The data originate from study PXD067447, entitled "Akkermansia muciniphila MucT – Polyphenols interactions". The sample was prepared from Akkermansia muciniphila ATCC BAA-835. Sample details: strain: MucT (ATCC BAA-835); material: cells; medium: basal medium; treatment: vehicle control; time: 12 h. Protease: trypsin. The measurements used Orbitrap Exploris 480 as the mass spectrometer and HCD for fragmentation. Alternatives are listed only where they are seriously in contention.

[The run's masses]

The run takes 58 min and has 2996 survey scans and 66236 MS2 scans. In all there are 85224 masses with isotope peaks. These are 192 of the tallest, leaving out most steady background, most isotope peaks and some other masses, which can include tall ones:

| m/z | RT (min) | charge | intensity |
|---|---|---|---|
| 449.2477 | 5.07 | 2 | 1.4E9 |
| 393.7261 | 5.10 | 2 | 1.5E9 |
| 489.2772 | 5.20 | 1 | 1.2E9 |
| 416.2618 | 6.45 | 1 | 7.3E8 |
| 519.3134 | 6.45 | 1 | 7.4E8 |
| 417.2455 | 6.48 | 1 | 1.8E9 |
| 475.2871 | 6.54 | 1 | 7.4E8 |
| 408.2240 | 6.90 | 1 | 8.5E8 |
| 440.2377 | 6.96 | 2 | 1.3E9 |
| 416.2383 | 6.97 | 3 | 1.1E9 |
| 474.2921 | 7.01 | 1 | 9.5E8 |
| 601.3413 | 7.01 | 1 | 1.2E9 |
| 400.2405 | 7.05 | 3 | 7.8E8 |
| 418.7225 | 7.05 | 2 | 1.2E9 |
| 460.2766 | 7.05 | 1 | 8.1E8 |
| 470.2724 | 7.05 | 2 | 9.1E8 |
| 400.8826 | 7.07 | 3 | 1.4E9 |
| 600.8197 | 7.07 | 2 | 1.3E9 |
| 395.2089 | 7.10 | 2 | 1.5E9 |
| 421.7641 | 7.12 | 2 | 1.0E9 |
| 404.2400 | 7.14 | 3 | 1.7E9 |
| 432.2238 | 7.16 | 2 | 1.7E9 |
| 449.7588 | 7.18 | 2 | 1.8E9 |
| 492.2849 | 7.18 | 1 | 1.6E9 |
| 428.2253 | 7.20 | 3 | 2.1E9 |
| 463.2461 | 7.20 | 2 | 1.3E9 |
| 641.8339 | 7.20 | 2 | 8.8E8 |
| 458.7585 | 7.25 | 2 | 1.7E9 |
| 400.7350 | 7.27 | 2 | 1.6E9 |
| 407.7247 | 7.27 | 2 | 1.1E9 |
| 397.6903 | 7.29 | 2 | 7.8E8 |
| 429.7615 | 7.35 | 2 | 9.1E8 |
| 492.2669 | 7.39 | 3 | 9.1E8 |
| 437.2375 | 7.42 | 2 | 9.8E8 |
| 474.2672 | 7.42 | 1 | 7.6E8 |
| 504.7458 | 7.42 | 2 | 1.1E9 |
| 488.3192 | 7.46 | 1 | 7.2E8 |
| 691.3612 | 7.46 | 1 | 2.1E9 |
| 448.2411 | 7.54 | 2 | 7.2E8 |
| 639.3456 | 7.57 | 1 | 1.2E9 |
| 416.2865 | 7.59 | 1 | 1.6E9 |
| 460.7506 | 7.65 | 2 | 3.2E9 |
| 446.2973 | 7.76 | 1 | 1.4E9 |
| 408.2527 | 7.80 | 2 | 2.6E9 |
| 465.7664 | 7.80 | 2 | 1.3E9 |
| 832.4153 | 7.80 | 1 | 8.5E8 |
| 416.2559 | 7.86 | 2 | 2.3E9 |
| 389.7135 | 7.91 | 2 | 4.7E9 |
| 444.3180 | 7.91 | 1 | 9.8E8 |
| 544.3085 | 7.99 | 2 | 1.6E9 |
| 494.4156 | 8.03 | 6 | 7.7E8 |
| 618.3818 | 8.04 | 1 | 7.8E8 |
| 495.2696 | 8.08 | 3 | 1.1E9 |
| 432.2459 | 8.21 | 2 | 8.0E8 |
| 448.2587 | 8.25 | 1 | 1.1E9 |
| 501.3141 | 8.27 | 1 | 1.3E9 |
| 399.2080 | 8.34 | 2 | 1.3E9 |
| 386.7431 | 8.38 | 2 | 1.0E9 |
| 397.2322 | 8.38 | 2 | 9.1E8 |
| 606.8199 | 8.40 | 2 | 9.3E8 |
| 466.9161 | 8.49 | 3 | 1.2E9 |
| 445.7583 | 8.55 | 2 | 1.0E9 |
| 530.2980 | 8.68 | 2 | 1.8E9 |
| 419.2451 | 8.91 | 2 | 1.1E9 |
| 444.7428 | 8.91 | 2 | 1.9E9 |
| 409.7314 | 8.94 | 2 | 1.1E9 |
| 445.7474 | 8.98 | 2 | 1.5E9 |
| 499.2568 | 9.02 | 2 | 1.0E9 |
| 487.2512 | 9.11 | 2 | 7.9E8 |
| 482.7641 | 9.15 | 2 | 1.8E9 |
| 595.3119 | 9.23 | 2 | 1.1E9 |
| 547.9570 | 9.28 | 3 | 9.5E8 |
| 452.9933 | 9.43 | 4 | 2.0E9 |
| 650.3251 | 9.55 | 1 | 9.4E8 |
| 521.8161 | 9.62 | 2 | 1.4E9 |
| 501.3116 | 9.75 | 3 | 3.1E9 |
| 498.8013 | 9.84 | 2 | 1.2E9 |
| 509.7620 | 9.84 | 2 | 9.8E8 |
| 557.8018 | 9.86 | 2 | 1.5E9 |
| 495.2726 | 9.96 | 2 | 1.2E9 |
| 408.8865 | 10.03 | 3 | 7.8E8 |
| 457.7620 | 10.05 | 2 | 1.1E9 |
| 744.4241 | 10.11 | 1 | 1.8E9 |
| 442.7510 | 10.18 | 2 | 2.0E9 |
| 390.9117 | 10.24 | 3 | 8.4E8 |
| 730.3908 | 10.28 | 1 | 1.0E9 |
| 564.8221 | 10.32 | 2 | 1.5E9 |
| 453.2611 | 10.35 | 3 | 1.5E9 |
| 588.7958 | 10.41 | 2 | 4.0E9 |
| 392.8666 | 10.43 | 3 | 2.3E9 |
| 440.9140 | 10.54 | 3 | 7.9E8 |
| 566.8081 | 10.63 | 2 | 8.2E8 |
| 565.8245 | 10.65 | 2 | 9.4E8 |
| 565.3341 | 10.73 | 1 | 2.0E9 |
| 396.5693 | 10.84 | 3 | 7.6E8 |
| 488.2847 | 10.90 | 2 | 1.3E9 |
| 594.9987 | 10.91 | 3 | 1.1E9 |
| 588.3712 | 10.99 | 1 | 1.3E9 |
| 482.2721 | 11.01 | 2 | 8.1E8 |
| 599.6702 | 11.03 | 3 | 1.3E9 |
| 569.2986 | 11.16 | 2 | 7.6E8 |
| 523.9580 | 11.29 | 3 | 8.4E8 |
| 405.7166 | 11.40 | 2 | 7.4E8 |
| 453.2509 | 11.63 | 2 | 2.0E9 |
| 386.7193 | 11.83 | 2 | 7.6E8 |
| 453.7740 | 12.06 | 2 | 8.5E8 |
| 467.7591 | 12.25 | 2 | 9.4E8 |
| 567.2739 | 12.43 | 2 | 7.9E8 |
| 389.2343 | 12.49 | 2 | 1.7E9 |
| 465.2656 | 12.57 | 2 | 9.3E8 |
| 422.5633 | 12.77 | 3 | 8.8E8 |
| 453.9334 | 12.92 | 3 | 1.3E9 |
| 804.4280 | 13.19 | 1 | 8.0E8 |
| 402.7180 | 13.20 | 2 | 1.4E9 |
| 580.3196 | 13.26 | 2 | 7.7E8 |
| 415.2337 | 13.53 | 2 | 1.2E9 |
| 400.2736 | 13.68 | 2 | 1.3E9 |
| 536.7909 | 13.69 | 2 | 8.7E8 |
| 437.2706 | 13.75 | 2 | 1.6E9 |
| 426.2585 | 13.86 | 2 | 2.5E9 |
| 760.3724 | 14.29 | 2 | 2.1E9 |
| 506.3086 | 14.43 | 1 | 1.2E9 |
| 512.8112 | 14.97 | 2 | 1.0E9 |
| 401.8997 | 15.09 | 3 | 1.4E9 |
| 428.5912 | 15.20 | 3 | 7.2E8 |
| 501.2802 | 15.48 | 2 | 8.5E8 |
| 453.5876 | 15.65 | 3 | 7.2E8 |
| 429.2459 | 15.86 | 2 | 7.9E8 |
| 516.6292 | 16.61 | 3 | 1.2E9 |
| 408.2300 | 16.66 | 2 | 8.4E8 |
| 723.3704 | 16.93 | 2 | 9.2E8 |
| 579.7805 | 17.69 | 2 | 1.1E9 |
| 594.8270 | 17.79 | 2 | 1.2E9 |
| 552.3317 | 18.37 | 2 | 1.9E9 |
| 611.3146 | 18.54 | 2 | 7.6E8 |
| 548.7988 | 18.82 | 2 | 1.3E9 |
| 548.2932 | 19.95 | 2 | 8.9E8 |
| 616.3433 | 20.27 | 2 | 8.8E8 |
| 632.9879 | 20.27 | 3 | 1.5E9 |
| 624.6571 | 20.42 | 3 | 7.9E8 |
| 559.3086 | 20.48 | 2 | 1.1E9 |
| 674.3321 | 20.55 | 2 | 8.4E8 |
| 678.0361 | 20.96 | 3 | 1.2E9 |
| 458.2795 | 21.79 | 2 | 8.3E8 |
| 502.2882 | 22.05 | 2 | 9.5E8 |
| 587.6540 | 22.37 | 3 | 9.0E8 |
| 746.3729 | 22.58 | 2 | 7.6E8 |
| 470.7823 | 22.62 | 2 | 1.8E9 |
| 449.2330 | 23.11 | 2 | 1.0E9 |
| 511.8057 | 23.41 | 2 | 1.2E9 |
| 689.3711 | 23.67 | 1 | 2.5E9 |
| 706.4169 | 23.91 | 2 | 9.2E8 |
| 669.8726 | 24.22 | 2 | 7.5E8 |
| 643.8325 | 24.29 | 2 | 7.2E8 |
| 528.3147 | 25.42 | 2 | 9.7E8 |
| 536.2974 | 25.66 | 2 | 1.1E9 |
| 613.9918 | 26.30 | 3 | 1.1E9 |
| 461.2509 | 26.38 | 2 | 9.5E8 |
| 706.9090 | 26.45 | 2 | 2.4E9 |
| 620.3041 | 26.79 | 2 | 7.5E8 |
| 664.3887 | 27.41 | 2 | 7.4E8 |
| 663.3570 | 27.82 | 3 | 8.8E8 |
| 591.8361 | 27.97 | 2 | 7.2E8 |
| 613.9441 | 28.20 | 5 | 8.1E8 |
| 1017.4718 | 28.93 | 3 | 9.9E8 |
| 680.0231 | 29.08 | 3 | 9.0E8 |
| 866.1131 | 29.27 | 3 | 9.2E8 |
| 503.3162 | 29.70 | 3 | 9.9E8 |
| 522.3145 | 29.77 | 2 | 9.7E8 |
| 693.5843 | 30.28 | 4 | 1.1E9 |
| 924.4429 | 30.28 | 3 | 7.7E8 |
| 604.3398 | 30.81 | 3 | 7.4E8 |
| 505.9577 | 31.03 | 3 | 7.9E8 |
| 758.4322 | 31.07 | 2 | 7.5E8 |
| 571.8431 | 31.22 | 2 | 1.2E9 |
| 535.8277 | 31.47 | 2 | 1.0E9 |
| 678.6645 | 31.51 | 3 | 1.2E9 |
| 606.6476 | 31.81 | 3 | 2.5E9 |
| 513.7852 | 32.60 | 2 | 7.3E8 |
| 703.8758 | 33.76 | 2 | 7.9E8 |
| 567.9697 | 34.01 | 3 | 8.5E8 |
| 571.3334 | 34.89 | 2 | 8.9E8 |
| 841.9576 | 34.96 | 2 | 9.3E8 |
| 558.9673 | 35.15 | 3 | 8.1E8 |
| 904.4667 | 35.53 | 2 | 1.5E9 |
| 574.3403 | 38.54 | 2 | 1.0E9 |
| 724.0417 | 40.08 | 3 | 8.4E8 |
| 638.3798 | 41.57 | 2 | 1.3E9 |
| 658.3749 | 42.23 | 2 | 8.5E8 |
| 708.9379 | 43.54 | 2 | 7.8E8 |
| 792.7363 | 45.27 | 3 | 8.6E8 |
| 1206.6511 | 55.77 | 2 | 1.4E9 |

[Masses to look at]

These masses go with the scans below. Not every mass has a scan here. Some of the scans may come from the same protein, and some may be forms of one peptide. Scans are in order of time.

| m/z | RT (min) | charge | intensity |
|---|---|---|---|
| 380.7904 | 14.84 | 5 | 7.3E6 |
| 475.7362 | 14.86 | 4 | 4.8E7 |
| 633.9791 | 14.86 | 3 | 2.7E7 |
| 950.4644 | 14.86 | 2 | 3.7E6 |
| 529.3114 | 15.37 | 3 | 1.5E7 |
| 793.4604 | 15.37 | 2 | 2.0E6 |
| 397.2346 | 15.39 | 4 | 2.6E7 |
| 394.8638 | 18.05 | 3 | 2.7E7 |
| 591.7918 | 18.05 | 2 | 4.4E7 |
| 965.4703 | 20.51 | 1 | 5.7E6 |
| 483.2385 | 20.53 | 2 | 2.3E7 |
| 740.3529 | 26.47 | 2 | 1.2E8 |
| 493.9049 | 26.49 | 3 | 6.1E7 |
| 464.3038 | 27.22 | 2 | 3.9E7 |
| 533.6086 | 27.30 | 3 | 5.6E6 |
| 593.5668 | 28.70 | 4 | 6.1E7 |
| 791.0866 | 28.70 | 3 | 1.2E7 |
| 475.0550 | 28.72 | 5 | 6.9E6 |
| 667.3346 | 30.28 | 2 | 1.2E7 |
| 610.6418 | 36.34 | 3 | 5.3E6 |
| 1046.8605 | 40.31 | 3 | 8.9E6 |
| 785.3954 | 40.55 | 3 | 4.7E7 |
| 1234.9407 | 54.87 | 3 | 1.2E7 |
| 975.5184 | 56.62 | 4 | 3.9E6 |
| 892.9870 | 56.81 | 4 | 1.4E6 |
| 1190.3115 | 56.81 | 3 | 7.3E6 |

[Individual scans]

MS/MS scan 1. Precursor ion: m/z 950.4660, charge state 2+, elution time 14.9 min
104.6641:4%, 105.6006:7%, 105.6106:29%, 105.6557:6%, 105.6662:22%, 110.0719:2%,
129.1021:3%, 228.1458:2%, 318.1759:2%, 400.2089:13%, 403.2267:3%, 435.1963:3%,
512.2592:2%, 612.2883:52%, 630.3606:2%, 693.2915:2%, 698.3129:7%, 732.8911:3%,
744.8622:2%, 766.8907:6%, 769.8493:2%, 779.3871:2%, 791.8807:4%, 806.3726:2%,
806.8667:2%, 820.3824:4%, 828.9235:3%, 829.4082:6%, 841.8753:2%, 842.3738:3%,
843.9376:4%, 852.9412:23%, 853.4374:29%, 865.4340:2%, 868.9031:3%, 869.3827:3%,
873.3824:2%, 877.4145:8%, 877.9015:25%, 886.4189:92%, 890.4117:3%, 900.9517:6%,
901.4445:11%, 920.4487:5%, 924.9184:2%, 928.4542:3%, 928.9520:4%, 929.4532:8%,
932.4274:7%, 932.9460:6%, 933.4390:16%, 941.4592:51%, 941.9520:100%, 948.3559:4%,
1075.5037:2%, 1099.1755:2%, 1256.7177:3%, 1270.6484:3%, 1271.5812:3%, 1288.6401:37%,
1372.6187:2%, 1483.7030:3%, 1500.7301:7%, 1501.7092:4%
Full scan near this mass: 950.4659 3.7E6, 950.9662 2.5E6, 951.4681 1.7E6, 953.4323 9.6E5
Rank 1: WGRPDLRENYTGHGNK
Probability correct: 0.99
Source protein: Vitamin B12-dependent ribonucleotide reductase (Amuc_1970, B2UNR7)
Interpreted peaks:
- immonium H, 110.07
- y1-H2O, 129.10
- y3, 318.18
- b3, 400.21
- y5, 512.26
- b5, 612.29
- b13^2+, 791.88
- b14^2+, 820.38
- y14^2+, 828.92
- b15-NH3^2+, 868.90
- y8-NH3, 873.38
- b15^2+, 877.41
- y8, 890.41
- precursor-H2O^2+, 941.46
- precursor-NH3^2+, 941.95
- y11-H2O, 1270.65
- y11, 1288.64
- y13-NH3, 1483.70
- y13, 1500.73

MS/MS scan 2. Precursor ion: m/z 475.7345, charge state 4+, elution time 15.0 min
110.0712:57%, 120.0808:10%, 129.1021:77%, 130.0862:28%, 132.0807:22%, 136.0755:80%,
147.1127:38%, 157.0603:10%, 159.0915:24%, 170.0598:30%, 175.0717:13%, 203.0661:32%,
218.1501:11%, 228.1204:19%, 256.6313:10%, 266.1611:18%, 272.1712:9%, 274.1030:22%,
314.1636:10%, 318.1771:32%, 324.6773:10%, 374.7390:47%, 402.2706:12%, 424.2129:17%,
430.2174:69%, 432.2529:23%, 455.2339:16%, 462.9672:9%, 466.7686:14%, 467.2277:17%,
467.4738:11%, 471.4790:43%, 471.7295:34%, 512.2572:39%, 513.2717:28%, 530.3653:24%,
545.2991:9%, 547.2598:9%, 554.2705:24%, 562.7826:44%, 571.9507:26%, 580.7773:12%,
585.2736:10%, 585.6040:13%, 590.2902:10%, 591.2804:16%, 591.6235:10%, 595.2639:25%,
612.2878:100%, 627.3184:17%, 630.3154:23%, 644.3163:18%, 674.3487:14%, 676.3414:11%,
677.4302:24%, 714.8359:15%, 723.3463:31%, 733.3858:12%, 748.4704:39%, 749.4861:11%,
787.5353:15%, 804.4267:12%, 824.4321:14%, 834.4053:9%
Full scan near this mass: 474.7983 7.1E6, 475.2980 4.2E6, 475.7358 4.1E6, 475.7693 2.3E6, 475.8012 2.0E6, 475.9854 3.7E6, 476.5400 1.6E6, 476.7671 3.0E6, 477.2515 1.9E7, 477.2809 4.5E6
Same neutral mass as scan 1, in a different charge state and at about the same time. Recurring here: scan 1's b5, y3 and y5.
Rank 1: WGRPDLRENYTGHGNK
Probability correct: 0.99
Source protein: Vitamin B12-dependent ribonucleotide reductase (Amuc_1970, B2UNR7)
Interpreted peaks:
- immonium H, 110.07
- y1-H2O, 129.10
- y1-NH3, 130.09
- immonium Y, 136.08
- y1, 147.11
- immonium W, 159.09
- y4^2+, 228.12
- y5^2+, 256.63
- y3, 318.18
- y11^3+, 430.22
- y4, 455.23
- precursor-NH3^4+, 471.48
- precursor-NH3^4+ iso1, 471.73
- y5, 512.26
- b14^3+, 547.26
- b9-NH3^2+, 554.27
- b9^2+, 562.78
- y15^3+, 571.95
- b15^3+, 585.27
- b15^3+ iso1, 585.60
- b5-NH3, 595.26
- b5, 612.29
- b10^2+, 644.32
- b12-NH3^2+, 714.84
- b12^2+, 723.35
Probable co-eluting peptide: SDAFKALAK, charge 2, m/z 475.77; its peaks: b2 203.07, y2 218.15, b3 274.10, y4 402.27, y5 530.37, y6 677.43, b7 733.39, y7 748.47, b8 804.43

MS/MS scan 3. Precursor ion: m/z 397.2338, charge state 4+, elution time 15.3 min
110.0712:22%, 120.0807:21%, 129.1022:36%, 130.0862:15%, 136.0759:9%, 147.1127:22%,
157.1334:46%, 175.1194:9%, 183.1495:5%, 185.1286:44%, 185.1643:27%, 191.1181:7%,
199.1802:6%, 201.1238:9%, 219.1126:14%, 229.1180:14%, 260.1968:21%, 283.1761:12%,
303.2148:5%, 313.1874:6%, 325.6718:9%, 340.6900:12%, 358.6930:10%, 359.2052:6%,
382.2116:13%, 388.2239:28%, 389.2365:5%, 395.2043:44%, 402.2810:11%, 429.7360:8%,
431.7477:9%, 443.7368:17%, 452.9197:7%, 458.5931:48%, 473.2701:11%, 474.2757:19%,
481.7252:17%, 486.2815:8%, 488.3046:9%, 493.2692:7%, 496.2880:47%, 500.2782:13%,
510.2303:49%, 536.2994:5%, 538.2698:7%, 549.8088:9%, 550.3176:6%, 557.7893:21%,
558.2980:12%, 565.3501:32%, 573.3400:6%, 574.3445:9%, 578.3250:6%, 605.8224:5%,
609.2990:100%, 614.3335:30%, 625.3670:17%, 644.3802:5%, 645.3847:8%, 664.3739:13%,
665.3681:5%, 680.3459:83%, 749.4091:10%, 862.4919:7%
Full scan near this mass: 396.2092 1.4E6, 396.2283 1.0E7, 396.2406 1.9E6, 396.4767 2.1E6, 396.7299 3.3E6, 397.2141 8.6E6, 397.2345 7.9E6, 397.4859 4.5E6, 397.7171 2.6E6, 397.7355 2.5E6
Rank 1: VILREHNVHVELK
Probability correct: 0.99
Source protein: Vitamin B12-dependent ribonucleotide reductase (Amuc_1970, B2UNR7)
Interpreted peaks:
- immonium H, 110.07
- y1-H2O, 129.10
- y1-NH3, 130.09
- y1, 147.11
- a2, 185.16
- y2, 260.20
- y5^2+, 313.19
- y3, 389.24
- b7^2+, 431.75
- y11^3+, 458.59
- y4, 488.30
- y12^3+, 496.29
- b9^2+, 549.81
- y5, 625.37
- b7, 862.49

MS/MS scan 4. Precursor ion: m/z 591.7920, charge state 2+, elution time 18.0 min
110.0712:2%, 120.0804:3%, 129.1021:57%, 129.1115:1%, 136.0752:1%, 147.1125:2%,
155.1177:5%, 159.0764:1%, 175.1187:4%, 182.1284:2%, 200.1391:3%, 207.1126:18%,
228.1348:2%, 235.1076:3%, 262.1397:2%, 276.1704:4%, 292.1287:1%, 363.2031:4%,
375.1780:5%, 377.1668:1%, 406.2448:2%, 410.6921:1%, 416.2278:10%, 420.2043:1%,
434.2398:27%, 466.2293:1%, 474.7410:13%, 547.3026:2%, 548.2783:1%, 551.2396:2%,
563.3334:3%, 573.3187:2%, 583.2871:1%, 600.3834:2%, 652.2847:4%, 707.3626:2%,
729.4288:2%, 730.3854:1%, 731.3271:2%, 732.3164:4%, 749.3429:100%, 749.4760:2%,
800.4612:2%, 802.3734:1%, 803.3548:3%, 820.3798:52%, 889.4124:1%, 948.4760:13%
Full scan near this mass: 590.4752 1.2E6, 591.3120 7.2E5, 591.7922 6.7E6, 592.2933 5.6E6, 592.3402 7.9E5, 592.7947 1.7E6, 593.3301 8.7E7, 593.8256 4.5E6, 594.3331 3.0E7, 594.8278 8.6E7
Rank 1: SFKAPTMMNR
Probability correct: 0.99
Source protein: Vitamin B12-dependent ribonucleotide reductase (Amuc_1970, B2UNR7)
Interpreted peaks:
- immonium F, 120.08
- y1, 175.12
- int. KA, 200.14
- a2, 207.11
- b2, 235.11
- int. FK, 276.17
- b3, 363.20
- y6^2+, 375.18
- a4, 406.24
- y7^2+, 410.69
- b4-H2O, 416.23
- y3, 420.20
- b4, 434.24
- y8-NH3^2+, 466.23
- y8^2+, 474.74
- y9^2+, 548.28
- y4, 551.24
- y5, 652.28
- y6-H2O, 731.33
- y6-NH3, 732.32
- y6, 749.34
- y7-H2O, 802.37
- y7-NH3, 803.35
- y7, 820.38
- y8, 948.48

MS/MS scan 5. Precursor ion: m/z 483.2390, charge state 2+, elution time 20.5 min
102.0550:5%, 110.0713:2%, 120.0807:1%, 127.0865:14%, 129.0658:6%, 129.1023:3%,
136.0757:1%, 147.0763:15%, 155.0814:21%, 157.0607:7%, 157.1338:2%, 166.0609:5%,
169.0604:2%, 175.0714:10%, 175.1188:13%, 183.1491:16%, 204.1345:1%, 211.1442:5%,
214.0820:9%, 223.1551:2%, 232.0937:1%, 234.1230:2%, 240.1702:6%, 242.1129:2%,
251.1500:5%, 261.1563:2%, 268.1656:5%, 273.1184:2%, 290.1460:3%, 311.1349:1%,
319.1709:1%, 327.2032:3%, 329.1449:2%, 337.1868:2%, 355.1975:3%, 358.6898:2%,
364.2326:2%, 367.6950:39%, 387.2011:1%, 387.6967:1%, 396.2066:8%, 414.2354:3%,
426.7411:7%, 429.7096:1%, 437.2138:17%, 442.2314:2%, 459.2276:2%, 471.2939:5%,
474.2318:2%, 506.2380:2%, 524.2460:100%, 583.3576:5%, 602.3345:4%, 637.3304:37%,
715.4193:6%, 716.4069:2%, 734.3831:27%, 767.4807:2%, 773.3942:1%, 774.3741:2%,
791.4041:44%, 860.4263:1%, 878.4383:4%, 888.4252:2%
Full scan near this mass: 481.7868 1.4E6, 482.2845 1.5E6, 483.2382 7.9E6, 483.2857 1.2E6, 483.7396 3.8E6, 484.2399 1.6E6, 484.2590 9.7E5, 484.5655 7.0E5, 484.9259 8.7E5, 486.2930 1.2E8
Rank 1: SSGPISFDR
Probability correct: 0.99
Source protein: Vitamin B12-dependent ribonucleotide reductase (Amuc_1970, B2UNR7)
Interpreted peaks:
- immonium F, 120.08
- int. GP-CO, 127.09
- a2, 147.08
- int. GP, 155.08
- b2-H2O, 157.06
- b2, 175.07
- y1, 175.12
- int. PI-CO, 183.15
- int. PI, 211.14
- b3-H2O, 214.08
- b3, 232.09
- int. SGP, 242.11
- int. GPI, 268.17
- y2-NH3, 273.12
- y2, 290.15
- b4-H2O, 311.13
- y5^2+, 319.17
- b4, 329.14
- int. SGPI, 355.20
- y6-H2O^2+, 358.69
- y6^2+, 367.70
- y7-H2O^2+, 387.20
- y7-NH3^2+, 387.70
- y7^2+, 396.21
- a5, 414.24
- y3, 437.21
- b5, 442.23
- precursor-H2O^2+, 474.23
- y4-H2O, 506.24
- y4, 524.25
- y5, 637.33
- y6, 734.38
- y7-H2O, 773.39
- y7-NH3, 774.37
- y7, 791.40
- y8-H2O, 860.43
- y8, 878.44
Probable co-eluting peptide: IHIMPIGGK, charge 2, m/z 483.28; its peaks: y2 204.13, b2 251.15, y3 261.16, b3 364.23, y5 471.29, y6 602.33, y7 715.42

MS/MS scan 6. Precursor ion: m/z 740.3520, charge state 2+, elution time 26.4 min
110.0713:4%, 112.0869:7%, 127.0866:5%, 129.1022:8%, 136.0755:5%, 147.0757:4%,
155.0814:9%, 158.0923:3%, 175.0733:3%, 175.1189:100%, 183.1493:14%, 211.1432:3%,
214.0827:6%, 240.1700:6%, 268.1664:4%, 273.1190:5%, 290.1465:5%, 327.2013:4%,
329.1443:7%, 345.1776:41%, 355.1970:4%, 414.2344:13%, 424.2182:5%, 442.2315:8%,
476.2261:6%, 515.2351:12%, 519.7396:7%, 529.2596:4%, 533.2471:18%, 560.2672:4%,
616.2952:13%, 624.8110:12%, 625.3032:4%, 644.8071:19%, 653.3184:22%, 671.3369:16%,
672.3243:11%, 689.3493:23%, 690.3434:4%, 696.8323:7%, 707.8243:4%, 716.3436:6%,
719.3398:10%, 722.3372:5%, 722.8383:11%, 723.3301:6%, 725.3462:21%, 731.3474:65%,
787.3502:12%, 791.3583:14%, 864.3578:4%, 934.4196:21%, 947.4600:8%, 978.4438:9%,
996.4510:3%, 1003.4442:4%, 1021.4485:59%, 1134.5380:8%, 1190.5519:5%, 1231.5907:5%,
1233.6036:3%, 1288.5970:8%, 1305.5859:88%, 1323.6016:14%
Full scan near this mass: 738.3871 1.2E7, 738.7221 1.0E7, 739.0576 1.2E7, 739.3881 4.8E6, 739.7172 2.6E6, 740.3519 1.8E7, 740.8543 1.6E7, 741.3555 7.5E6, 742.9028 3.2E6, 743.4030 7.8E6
Compared with scan 5, this peptide measures about 514.23 Da heavier. The peaks in common include that scan's b2, b4, b5, y1 and y2. Moved by the same mass, divided by the ion's charge: that scan's y6^2+ to 624.81 (y10^2+ here), y7^2+ to 653.32 (y11^2+ here).
Rank 1: SSGPISFDRGWDR
Probability correct: 0.99
Source protein: Vitamin B12-dependent ribonucleotide reductase (Amuc_1970, B2UNR7)
Interpreted peaks:
- immonium R-NH3, 112.09
- int. GP-CO, 127.09
- a2, 147.08
- int. GP, 155.08
- y1-NH3, 158.09
- b2, 175.07
- y1, 175.12
- int. PI-CO, 183.15
- int. PI, 211.14
- b3-H2O, 214.08
- int. GPI, 268.17
- y2-NH3, 273.12
- y2, 290.15
- b4, 329.14
- int. SGPI, 355.20
- a5, 414.23
- b5-H2O, 424.22
- b5, 442.23
- y3, 476.23
- y4-H2O, 515.24
- y8^2+, 519.74
- b6, 529.26
- y4, 533.25
- y10-NH3^2+, 616.30
- y10^2+, 624.81
- y11-NH3^2+, 644.81
- y11^2+, 653.32
- y5-H2O, 671.34
- y5-NH3, 672.32
- y5, 689.35
- y12^2+, 696.83
- precursor-H2O^2+, 731.35
- y6-NH3, 787.35
- b8, 791.36
- y7-NH3, 934.42
- b9, 947.46
- y8-NH3, 1021.45
- y9-NH3, 1134.54
- b11, 1190.55
- y10-NH3, 1231.59
- y11-NH3, 1288.60
- b12, 1305.59

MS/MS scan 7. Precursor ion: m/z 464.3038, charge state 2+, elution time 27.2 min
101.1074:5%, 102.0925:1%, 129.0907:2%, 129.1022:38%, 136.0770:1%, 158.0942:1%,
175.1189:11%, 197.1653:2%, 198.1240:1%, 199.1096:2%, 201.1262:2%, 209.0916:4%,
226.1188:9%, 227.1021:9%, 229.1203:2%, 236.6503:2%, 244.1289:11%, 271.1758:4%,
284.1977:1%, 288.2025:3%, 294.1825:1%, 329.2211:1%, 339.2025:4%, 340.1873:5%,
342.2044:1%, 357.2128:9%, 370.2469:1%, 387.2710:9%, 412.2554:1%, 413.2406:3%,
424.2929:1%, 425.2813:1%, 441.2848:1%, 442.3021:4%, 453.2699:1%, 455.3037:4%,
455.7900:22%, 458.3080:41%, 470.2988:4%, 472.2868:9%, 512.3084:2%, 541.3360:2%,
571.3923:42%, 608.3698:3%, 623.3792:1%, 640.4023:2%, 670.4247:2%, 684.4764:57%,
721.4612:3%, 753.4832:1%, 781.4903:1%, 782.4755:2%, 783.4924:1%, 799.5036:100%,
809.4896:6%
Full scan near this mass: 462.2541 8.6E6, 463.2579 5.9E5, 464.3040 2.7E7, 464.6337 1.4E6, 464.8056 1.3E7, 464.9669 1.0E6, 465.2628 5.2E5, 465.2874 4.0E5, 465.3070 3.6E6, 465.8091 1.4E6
Rank 1: KDLLAVLR
Probability correct: 0.99
Source protein: Vitamin B12-dependent ribonucleotide reductase (Amuc_1970, B2UNR7)
Interpreted peaks:
- a1, 101.11
- y1-NH3, 158.09
- y1, 175.12
- b2-H2O, 226.12
- b2-NH3, 227.10
- int. DL, 229.12
- b2, 244.13
- int. LAV, 284.20
- y2, 288.20
- a3, 329.22
- b3-H2O, 339.20
- b3-NH3, 340.19
- int. DLL, 342.20
- b3, 357.21
- y3-NH3, 370.25
- y3, 387.27
- int. DLLA, 413.24
- y4-NH3, 441.28
- a4, 442.30
- b4-NH3, 453.27
- precursor-NH3^2+, 455.79
- y4, 458.31
- b4, 470.30
- b5, 541.34
- y5, 571.39
- b6-NH3, 623.38
- b6, 640.40
- y6, 684.48
- b7, 753.48
- y7-H2O, 781.49
- y7-NH3, 782.48
- y7, 799.50

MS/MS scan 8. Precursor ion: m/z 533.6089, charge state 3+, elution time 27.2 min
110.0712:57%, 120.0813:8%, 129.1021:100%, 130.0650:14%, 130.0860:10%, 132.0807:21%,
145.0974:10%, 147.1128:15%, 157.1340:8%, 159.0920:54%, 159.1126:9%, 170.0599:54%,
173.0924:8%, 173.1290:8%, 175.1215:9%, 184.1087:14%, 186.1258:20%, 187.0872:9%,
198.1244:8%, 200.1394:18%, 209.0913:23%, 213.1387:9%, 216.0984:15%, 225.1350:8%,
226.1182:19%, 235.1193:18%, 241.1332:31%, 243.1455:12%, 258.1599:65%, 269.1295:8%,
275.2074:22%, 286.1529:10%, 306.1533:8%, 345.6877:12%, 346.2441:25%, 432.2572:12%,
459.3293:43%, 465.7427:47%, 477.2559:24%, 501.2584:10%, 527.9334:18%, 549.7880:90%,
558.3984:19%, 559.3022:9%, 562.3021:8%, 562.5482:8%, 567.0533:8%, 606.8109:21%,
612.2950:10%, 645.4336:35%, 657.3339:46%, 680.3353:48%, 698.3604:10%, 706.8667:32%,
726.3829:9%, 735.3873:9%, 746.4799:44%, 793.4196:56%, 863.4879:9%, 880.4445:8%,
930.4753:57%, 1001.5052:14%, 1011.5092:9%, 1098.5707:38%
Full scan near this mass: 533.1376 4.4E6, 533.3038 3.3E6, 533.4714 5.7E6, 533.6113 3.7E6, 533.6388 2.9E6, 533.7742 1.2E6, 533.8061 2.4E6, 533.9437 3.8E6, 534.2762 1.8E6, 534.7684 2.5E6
Rank 1: WVTNPAHIEQTFR
Probability correct: 0.99
Source protein: Vitamin B12-dependent ribonucleotide reductase (Amuc_1970, B2UNR7)
Interpreted peaks:
- immonium H, 110.07
- immonium F, 120.08
- immonium W, 159.09
- y1, 175.12
- int. TN, 216.10
- a2, 258.16
- b2, 286.15
- int. PAH, 306.15
- y7^2+, 465.74
- y8^2+, 501.26
- precursor-NH3^3+, 527.93
- y9^2+, 549.79
- y10^2+, 606.81
- y11^2+, 657.33
- y5, 680.34
- y12-NH3^2+, 698.36
- y12^2+, 706.87
- y6, 793.42
- y7, 930.48
- y8, 1001.51
- y9, 1098.57

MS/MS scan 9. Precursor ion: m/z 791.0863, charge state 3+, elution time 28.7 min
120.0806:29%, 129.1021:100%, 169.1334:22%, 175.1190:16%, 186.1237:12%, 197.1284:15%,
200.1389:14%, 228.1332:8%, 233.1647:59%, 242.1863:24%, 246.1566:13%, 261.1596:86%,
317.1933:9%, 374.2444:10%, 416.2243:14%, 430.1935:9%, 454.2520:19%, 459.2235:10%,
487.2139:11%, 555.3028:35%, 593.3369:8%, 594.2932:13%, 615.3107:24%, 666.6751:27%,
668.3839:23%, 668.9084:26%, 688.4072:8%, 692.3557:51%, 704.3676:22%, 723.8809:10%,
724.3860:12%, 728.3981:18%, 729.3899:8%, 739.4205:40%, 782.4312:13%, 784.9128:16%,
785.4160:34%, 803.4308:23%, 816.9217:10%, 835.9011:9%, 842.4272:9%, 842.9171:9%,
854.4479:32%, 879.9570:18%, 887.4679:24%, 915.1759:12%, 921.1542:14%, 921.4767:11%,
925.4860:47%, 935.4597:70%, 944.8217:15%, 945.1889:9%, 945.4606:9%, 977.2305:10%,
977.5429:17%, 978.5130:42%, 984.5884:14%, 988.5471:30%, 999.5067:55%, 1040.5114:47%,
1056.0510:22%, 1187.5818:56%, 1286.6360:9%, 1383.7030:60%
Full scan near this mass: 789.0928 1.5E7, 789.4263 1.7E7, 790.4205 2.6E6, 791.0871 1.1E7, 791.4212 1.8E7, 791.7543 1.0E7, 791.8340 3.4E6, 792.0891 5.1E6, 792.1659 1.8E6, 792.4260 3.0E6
Rank 1: FLIKGEDGKPVFDADALTHAAR
Probability correct: 0.99
Source protein: Vitamin B12-dependent ribonucleotide reductase (Amuc_1970, B2UNR7)
Interpreted peaks:
- immonium F, 120.08
- int. PV-CO, 169.13
- y1, 175.12
- int. KG, 186.12
- int. PV, 197.13
- a2, 233.16
- int. IK, 242.19
- y2, 246.16
- b2, 261.16
- y3, 317.19
- b3, 374.24
- int. KGED, 430.19
- y4, 454.25
- int. PVFD, 459.22
- y5, 555.30
- y11^2+, 594.29
- y19^3+, 666.68
- y6, 668.38
- b6, 688.41
- y13^2+, 692.36
- y20^3+, 704.37
- b13^2+, 723.88
- b13^2+ iso1, 724.39
- y7, 739.42
- y15^2+, 784.91
- precursor-NH3^3+, 785.42
- b7, 803.43
- b15^2+, 816.92
- y16^2+, 842.43
- y8, 854.45
- y9, 925.49
- y18^2+, 935.46
- b9, 988.55
- y19^2+, 999.51
- y10, 1040.51
- y20^2+, 1056.05
- y11, 1187.58
- y13, 1383.70

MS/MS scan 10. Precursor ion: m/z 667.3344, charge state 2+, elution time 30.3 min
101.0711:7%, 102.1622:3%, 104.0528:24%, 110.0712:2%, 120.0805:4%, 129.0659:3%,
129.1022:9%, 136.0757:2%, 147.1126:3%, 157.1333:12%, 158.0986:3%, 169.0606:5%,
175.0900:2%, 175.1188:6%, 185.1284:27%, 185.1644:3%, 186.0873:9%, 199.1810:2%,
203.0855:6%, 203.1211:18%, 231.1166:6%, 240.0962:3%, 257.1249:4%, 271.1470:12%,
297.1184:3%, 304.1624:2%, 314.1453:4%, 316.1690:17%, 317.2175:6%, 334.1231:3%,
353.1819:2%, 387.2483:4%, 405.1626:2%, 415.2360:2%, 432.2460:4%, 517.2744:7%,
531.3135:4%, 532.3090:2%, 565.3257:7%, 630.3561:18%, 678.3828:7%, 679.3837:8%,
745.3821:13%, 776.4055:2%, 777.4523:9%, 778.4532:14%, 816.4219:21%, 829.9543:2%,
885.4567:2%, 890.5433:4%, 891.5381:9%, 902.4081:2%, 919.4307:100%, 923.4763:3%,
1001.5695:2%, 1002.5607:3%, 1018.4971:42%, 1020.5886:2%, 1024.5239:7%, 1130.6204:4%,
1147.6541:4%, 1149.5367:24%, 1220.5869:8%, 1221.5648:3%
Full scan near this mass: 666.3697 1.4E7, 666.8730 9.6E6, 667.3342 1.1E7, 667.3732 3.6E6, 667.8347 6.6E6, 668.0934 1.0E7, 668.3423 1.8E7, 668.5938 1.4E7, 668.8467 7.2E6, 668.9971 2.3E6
Rank 1: LAMVCADLNVER
Probability correct: 0.99
Source protein: Vitamin B12-dependent ribonucleotide reductase (Amuc_1970, B2UNR7)
Interpreted peaks:
- immonium M, 104.05
- a2, 157.13
- int. AM-CO, 175.09
- y1, 175.12
- b2, 185.13
- int. AM, 203.09
- int. MV-CO, 203.12
- int. MV, 231.12
- y2, 304.16
- b3, 316.17
- int. MVC, 334.12
- int. AMVC, 405.16
- b4, 415.24
- y4, 517.27
- y5, 630.36
- y6, 745.38
- y7, 816.42
- y8-NH3, 902.41
- y8, 919.43
- y9, 1018.50
- y10, 1149.54
- y11, 1220.59
Probable co-eluting peptide: GQQQIVFVDGLK, charge 2, m/z 666.37; its peaks: y1 147.11, b2 186.09, b3 314.15, y3 317.22, y4 432.25, y5 531.31, y6 678.38, y7 777.45

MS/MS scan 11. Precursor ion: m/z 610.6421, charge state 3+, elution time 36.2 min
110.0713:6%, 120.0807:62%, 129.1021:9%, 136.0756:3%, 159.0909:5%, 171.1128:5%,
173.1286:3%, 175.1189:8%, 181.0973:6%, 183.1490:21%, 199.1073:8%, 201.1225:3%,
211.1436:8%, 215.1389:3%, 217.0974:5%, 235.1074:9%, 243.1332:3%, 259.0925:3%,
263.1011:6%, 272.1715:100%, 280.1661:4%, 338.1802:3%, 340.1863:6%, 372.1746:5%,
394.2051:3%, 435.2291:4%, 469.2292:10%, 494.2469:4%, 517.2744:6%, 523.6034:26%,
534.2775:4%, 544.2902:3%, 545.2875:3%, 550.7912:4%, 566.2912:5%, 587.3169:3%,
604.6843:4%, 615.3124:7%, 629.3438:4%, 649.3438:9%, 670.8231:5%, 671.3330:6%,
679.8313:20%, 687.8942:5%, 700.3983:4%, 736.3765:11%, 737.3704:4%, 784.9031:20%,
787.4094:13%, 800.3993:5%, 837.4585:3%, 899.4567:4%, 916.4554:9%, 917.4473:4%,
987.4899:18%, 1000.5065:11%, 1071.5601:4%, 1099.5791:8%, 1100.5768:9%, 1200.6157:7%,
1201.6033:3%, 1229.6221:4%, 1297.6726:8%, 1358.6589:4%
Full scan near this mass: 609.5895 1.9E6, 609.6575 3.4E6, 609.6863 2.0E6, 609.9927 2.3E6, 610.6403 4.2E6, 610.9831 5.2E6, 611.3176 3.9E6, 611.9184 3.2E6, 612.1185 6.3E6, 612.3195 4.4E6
Rank 1: GGFPIEEIAEGTYKYR
Probability correct: 0.99
Source protein: Vitamin B12-dependent ribonucleotide reductase (Amuc_1970, B2UNR7)
Interpreted peaks:
- immonium F, 120.08
- immonium Y, 136.08
- y1, 175.12
- y2, 338.18
- int. PIE, 340.19
- int. IEE, 372.17
- y6^2+, 394.21
- int. PIEE, 469.23
- y8^2+, 494.25
- y13^3+, 523.60
- y9^2+, 550.79
- y10^2+, 615.31
- y4, 629.34
- y11-H2O^2+, 670.82
- y11^2+, 679.83
- y12^2+, 736.38
- y13^2+, 784.90
- y6, 787.41
- y7, 916.46
- y8, 987.49
- y9, 1100.58
- y10, 1229.62
- y11, 1358.66
Probable co-eluting peptide: FDPTVTVSFHLTVDPR, charge 3, m/z 610.98; its peaks: b2 263.10, y2 272.17, y5 587.32, y6 700.40, y7 837.46, y9 1071.56

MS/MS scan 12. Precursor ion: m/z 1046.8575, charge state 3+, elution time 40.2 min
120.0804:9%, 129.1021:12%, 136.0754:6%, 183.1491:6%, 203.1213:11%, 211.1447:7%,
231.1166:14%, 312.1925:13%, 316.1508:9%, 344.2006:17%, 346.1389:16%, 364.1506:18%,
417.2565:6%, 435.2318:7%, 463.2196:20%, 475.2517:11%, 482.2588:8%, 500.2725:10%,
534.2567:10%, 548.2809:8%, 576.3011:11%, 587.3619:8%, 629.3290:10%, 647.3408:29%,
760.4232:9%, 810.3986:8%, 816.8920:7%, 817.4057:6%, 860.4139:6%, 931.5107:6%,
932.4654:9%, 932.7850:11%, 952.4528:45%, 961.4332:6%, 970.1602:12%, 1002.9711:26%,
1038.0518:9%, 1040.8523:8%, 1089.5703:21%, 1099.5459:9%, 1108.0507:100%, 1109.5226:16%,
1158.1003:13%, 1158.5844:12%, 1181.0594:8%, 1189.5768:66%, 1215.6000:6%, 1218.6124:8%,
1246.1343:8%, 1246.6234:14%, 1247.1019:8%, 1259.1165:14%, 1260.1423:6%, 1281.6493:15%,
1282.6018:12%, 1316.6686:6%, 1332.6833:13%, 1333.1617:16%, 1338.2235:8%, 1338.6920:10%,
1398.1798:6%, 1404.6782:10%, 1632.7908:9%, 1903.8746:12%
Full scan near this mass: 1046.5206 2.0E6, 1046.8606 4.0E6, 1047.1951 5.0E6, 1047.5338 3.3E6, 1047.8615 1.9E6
Rank 1: MVLMFSDHPDIFEFINTKNRQEDIAK
Probability correct: 0.90
Source protein: Vitamin B12-dependent ribonucleotide reductase (Amuc_1970, B2UNR7)
Interpreted peaks:
- immonium F, 120.08
- y1-H2O, 129.10
- a2, 203.12
- b2, 231.12
- b3, 344.20
- b8, 961.43
- precursor-H2O^3+, 1040.85
- y18^2+, 1089.57
- y19^2+, 1158.10
- y20^2+, 1215.60
- b20^2+, 1218.61
- y21^2+, 1259.12
- b21^2+, 1282.60
- y11, 1316.67
- y23^2+, 1398.18
- b23^2+, 1404.68
Probable co-eluting peptide: FSEVIAIYPITPSSPMGESAESWAAVNRK, charge 3, m/z 1046.53; its peaks: b3 364.15, y3 417.26, b4 463.22, b5 576.30, y5 587.36, b6 647.34, b7 760.42, y8 931.51, y15 1632.79

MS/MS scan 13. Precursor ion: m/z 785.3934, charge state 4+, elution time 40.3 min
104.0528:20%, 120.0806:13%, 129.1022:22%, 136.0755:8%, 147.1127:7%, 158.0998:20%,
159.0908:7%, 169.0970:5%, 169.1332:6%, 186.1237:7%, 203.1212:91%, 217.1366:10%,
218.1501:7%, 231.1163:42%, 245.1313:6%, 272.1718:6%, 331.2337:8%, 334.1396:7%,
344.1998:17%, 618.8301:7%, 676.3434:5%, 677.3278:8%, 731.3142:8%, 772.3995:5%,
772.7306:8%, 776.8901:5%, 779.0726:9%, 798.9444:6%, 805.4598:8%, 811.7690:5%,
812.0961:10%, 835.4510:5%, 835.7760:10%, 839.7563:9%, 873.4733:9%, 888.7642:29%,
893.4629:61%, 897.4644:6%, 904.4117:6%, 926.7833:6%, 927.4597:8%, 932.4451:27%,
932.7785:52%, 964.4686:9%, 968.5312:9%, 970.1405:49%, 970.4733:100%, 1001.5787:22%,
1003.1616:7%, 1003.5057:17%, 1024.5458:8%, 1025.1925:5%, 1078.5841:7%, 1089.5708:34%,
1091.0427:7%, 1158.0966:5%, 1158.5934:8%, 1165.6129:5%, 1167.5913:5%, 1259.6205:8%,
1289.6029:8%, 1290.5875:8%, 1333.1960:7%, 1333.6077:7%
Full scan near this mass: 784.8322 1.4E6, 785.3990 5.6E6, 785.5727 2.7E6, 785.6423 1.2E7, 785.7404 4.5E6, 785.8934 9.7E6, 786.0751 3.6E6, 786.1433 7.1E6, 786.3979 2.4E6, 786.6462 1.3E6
Same neutral mass as scan 12, at another charge and at about the same time. Recurring here: that scan's b2, b3, y18^2+ and y19^2+.
Rank 1: MVLMFSDHPDIFEFINTKNRQEDIAK
Probability correct: 0.90
Source protein: Vitamin B12-dependent ribonucleotide reductase (Amuc_1970, B2UNR7)
Interpreted peaks:
- immonium M, 104.05
- immonium F, 120.08
- y1-H2O, 129.10
- y1, 147.11
- a2, 203.12
- y2, 218.15
- b2, 231.12
- y3, 331.23
- b3, 344.20
- y19^3+, 772.40
- y19^3+ iso1, 772.73
- y21^3+, 839.76
- y22^3+, 888.76
- y23^3+, 932.45
- y23^3+ iso1, 932.78
- y24^3+, 970.14
- y24^3+ iso1, 970.47
- y25^3+, 1003.16
- y18^2+, 1089.57
- y19^2+, 1158.10
- y19^2+ iso1, 1158.59

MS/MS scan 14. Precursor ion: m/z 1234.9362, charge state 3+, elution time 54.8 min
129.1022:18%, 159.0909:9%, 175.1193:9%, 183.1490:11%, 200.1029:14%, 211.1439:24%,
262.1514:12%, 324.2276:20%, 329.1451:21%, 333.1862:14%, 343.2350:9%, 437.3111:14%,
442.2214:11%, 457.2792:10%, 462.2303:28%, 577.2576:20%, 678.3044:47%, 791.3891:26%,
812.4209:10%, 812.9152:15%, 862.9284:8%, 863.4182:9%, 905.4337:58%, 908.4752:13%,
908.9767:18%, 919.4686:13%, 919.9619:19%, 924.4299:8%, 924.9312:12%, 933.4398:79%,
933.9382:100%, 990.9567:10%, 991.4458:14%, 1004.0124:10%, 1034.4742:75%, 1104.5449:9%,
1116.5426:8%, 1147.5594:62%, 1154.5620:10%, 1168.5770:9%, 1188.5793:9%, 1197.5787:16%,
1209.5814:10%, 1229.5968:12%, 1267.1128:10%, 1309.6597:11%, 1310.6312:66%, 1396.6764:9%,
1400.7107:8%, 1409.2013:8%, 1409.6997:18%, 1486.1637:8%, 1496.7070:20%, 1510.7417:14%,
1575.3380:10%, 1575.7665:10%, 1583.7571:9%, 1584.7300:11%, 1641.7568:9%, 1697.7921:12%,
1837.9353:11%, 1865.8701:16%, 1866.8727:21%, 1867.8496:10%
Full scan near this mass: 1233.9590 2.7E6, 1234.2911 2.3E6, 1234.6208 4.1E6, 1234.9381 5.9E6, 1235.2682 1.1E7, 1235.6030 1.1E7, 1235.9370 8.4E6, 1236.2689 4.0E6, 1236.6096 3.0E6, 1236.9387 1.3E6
Rank 1: AQELLEAMAQSIWDN[+0.9840]GEPGVHNNDVINLWNPVK
Probability correct: 0.25
Alternative assignments: AQELLEAMAQSIWDNGEPGVHNNDVIN[+0.9840]LWNPVK (0.25); AQELLEAMAQSIWDNGEPGVHNN[+0.9840]DVINLWNPVK (0.15); AQELLEAMAQSIWDNGEPGVHN[+0.9840]NDVINLWNPVK (0.15)
The peaks do not settle the modification site.
Source protein: Vitamin B12-dependent ribonucleotide reductase (Amuc_1970, B2UNR7)
Interpreted peaks for the leading candidate:
- y1-H2O, 129.10
- immonium W, 159.09
- b2, 200.10
- b3, 329.15
- y3, 343.24
- b4, 442.22
- y4, 457.28
- y16^2+, 908.48
- y16^2+ iso1, 908.98
- y20^2+, 1116.54
- b11-H2O, 1154.56
- y31^3+, 1168.58
- y21^2+, 1209.58
- y23^2+, 1309.66
- y25^2+, 1409.20
- y25^2+ iso1, 1409.70

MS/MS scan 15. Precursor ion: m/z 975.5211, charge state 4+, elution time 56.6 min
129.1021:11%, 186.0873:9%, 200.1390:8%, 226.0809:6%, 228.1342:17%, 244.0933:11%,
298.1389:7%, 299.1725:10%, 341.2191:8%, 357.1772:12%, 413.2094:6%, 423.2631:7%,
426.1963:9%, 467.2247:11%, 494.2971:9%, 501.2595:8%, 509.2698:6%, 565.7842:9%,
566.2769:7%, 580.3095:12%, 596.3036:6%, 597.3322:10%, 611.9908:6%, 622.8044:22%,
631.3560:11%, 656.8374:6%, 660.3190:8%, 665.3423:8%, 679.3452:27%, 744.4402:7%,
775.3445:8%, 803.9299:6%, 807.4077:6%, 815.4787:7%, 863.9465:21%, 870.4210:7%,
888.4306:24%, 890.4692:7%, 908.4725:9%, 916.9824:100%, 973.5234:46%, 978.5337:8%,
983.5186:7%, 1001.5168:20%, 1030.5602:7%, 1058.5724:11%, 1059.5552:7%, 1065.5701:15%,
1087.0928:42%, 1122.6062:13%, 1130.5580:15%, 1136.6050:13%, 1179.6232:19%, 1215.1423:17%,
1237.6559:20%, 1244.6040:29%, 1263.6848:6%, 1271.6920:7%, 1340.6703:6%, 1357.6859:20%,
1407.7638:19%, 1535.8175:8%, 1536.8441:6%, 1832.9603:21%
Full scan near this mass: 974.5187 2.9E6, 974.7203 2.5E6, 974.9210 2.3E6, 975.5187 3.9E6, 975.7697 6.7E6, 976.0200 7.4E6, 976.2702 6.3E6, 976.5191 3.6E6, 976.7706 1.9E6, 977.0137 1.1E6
Rank 1: DSKTLDDLIENIIANAGGILPEAQGLTASYALHAYLK
Probability correct: 0.99
Source protein: Vitamin B12-dependent ribonucleotide reductase (Amuc_1970, B2UNR7)
Interpreted peaks:
- y1-H2O, 129.10
- int. AN, 186.09
- int. NI-CO, 200.14
- int. EN-H2O, 226.08
- int. NI, 228.13
- int. EN, 244.09
- int. PEA, 298.14
- int. IAN, 299.17
- int. NII, 341.22
- int. IEN, 357.18
- y3, 423.26
- int. PEAQ, 426.20
- y4, 494.30
- b9^2+, 501.26
- b10^2+, 565.78
- int. PEAQGL, 596.30
- b11^2+, 622.80
- y5, 631.36
- b6, 660.32
- b12^2+, 679.35
- y6, 744.44
- b7, 775.34
- y15^2+, 803.93
- y7, 815.48
- b16^2+, 863.95
- b8-H2O, 870.42
- b8, 888.43
- y17-NH3^2+, 908.47
- y17^2+, 916.98
- y18^2+, 973.52
- y8, 978.53
- b9, 1001.52
- y20^2+, 1058.57
- y9, 1065.57
- y21^2+, 1087.09
- y22^2+, 1122.61
- b10, 1130.56
- y10, 1136.61
- y23^2+, 1179.62
- y24^2+, 1215.14
- y11, 1237.66
- b11, 1244.60
- y25^2+, 1271.69
- b12-NH3, 1340.67
- b12, 1357.69
- y13, 1407.76
- y14, 1535.82
- y17, 1832.96

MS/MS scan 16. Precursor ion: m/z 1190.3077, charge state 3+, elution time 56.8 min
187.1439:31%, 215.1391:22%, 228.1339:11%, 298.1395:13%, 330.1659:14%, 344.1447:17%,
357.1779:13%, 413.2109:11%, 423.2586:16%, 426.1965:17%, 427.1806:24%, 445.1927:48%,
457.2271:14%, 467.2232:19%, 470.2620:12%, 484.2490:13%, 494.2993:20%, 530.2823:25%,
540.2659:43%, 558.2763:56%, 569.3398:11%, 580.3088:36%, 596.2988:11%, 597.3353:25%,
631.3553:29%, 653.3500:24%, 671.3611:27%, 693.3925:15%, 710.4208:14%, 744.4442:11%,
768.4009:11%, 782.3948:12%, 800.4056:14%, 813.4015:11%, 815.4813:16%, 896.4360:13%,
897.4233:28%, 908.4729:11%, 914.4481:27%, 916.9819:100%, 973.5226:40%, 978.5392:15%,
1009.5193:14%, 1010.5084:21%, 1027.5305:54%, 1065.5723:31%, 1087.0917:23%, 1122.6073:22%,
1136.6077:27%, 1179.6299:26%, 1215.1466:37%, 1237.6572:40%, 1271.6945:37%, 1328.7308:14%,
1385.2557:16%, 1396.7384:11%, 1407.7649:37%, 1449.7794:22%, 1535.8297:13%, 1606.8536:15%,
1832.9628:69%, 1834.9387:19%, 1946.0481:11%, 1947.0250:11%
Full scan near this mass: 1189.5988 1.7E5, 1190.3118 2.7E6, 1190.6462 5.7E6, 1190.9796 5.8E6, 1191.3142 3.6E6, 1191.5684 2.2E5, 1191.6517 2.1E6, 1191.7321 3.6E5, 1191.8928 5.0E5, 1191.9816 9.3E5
Compared with scan 15, this peptide measures about 330.15 Da lighter. Shared peaks include that scan's y17, y17^2+, y18^2+, y21^2+, y22^2+, y23^2+, y24^2+ and y25^2+. Moved by the same mass: that scan's b6 to 330.17 (b3 here), b7 to 445.19 (b4 here), b8 to 558.28 (b5 here), b9 to 671.36 (b6 here), b10 to 800.41 (b7 here).
Rank 1: TLDDLIENIIANAGGILPEAQGLTASYALHAYLK
Probability correct: 0.99
Source protein: Vitamin B12-dependent ribonucleotide reductase (Amuc_1970, B2UNR7)
Interpreted peaks:
- a2, 187.14
- b2, 215.14
- int. NI, 228.13
- int. PEA, 298.14
- b3, 330.17
- int. LDD, 344.14
- int. IEN, 357.18
- y3, 423.26
- int. PEAQ, 426.20
- b4-H2O, 427.18
- b4, 445.19
- int. LDDL, 457.23
- int. LIEN, 470.26
- y4, 494.30
- a5, 530.28
- b5-H2O, 540.27
- b5, 558.28
- y5, 631.36
- b6-H2O, 653.35
- b6, 671.36
- y6, 744.44
- b7-H2O, 782.39
- b7, 800.41
- y7, 815.48
- b8-H2O, 896.44
- b8-NH3, 897.42
- y17-NH3^2+, 908.47
- b8, 914.45
- y17^2+, 916.98
- y18^2+, 973.52
- y8, 978.54
- b9-H2O, 1009.52
- b9-NH3, 1010.51
- b9, 1027.53
- y9, 1065.57
- y21^2+, 1087.09
- y22^2+, 1122.61
- y10, 1136.61
- y23^2+, 1179.63
- y24^2+, 1215.15
- y11, 1237.66
- y25^2+, 1271.69
- y27^2+, 1385.26
- b13, 1396.74
- y13, 1407.76
- y28^2+, 1449.78
- y14, 1535.83
- y15, 1606.85
- y17, 1832.96
- y18, 1946.05

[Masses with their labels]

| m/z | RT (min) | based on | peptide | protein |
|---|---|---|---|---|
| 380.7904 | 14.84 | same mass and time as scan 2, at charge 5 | WGRPDLRENYTGHGNK | Vitamin B12-dependent ribonucleotide reductase (B2UNR7) |
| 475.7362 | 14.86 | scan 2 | WGRPDLRENYTGHGNK | Vitamin B12-dependent ribonucleotide reductase (B2UNR7) |
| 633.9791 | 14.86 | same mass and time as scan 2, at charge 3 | WGRPDLRENYTGHGNK | Vitamin B12-dependent ribonucleotide reductase (B2UNR7) |
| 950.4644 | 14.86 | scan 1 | WGRPDLRENYTGHGNK | Vitamin B12-dependent ribonucleotide reductase (B2UNR7) |
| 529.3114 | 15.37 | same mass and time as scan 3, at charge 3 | VILREHNVHVELK | Vitamin B12-dependent ribonucleotide reductase (B2UNR7) |
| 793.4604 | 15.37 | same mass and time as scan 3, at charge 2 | VILREHNVHVELK | Vitamin B12-dependent ribonucleotide reductase (B2UNR7) |
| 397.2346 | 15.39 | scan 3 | VILREHNVHVELK | Vitamin B12-dependent ribonucleotide reductase (B2UNR7) |
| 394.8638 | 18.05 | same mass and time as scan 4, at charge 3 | SFKAPTMMNR | Vitamin B12-dependent ribonucleotide reductase (B2UNR7) |
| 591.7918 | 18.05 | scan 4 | SFKAPTMMNR | Vitamin B12-dependent ribonucleotide reductase (B2UNR7) |
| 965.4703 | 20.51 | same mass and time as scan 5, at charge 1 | SSGPISFDR | Vitamin B12-dependent ribonucleotide reductase (B2UNR7) |
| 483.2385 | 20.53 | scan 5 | SSGPISFDR | Vitamin B12-dependent ribonucleotide reductase (B2UNR7) |
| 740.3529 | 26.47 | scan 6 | SSGPISFDRGWDR | Vitamin B12-dependent ribonucleotide reductase (B2UNR7) |
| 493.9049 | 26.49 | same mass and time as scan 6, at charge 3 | SSGPISFDRGWDR | Vitamin B12-dependent ribonucleotide reductase (B2UNR7) |
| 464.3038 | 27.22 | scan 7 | KDLLAVLR | Vitamin B12-dependent ribonucleotide reductase (B2UNR7) |
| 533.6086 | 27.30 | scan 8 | WVTNPAHIEQTFR | Vitamin B12-dependent ribonucleotide reductase (B2UNR7) |
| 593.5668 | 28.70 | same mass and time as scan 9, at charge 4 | FLIKGEDGKPVFDADALTHAAR | Vitamin B12-dependent ribonucleotide reductase (B2UNR7) |
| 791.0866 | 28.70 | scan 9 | FLIKGEDGKPVFDADALTHAAR | Vitamin B12-dependent ribonucleotide reductase (B2UNR7) |
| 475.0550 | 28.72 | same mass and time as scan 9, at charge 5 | FLIKGEDGKPVFDADALTHAAR | Vitamin B12-dependent ribonucleotide reductase (B2UNR7) |
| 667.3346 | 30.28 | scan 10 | LAMVCADLNVER | Vitamin B12-dependent ribonucleotide reductase (B2UNR7) |
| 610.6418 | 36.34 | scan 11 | GGFPIEEIAEGTYKYR | Vitamin B12-dependent ribonucleotide reductase (B2UNR7) |
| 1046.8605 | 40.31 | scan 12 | MVLMFSDHPDIFEFINTKNRQEDIAK | Vitamin B12-dependent ribonucleotide reductase (B2UNR7) |
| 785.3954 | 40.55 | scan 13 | MVLMFSDHPDIFEFINTKNRQEDIAK | Vitamin B12-dependent ribonucleotide reductase (B2UNR7) |
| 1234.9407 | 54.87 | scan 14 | AQELLEAMAQSIWDN[+0.9840]GEPGVHNNDVINLWNPVK (site uncertain) | Vitamin B12-dependent ribonucleotide reductase (B2UNR7) |
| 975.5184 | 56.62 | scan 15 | DSKTLDDLIENIIANAGGILPEAQGLTASYALHAYLK | Vitamin B12-dependent ribonucleotide reductase (B2UNR7) |
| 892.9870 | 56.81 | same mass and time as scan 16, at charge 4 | TLDDLIENIIANAGGILPEAQGLTASYALHAYLK | Vitamin B12-dependent ribonucleotide reductase (B2UNR7) |
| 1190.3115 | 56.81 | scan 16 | TLDDLIENIIANAGGILPEAQGLTASYALHAYLK | Vitamin B12-dependent ribonucleotide reductase (B2UNR7) |

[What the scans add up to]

- Scans 1, 2, 3, 4, 5, 6, 7, 8, 9, 10, 11, 12, 13, 14, 15 and 16: 14 peptides of Vitamin B12-dependent ribonucleotide reductase (Amuc_1970, B2UNR7). These scans cover residues 165-180, 257-269, 286-324, 398-443, 475-524, 586-593 and 610-656 of its 1180 residues.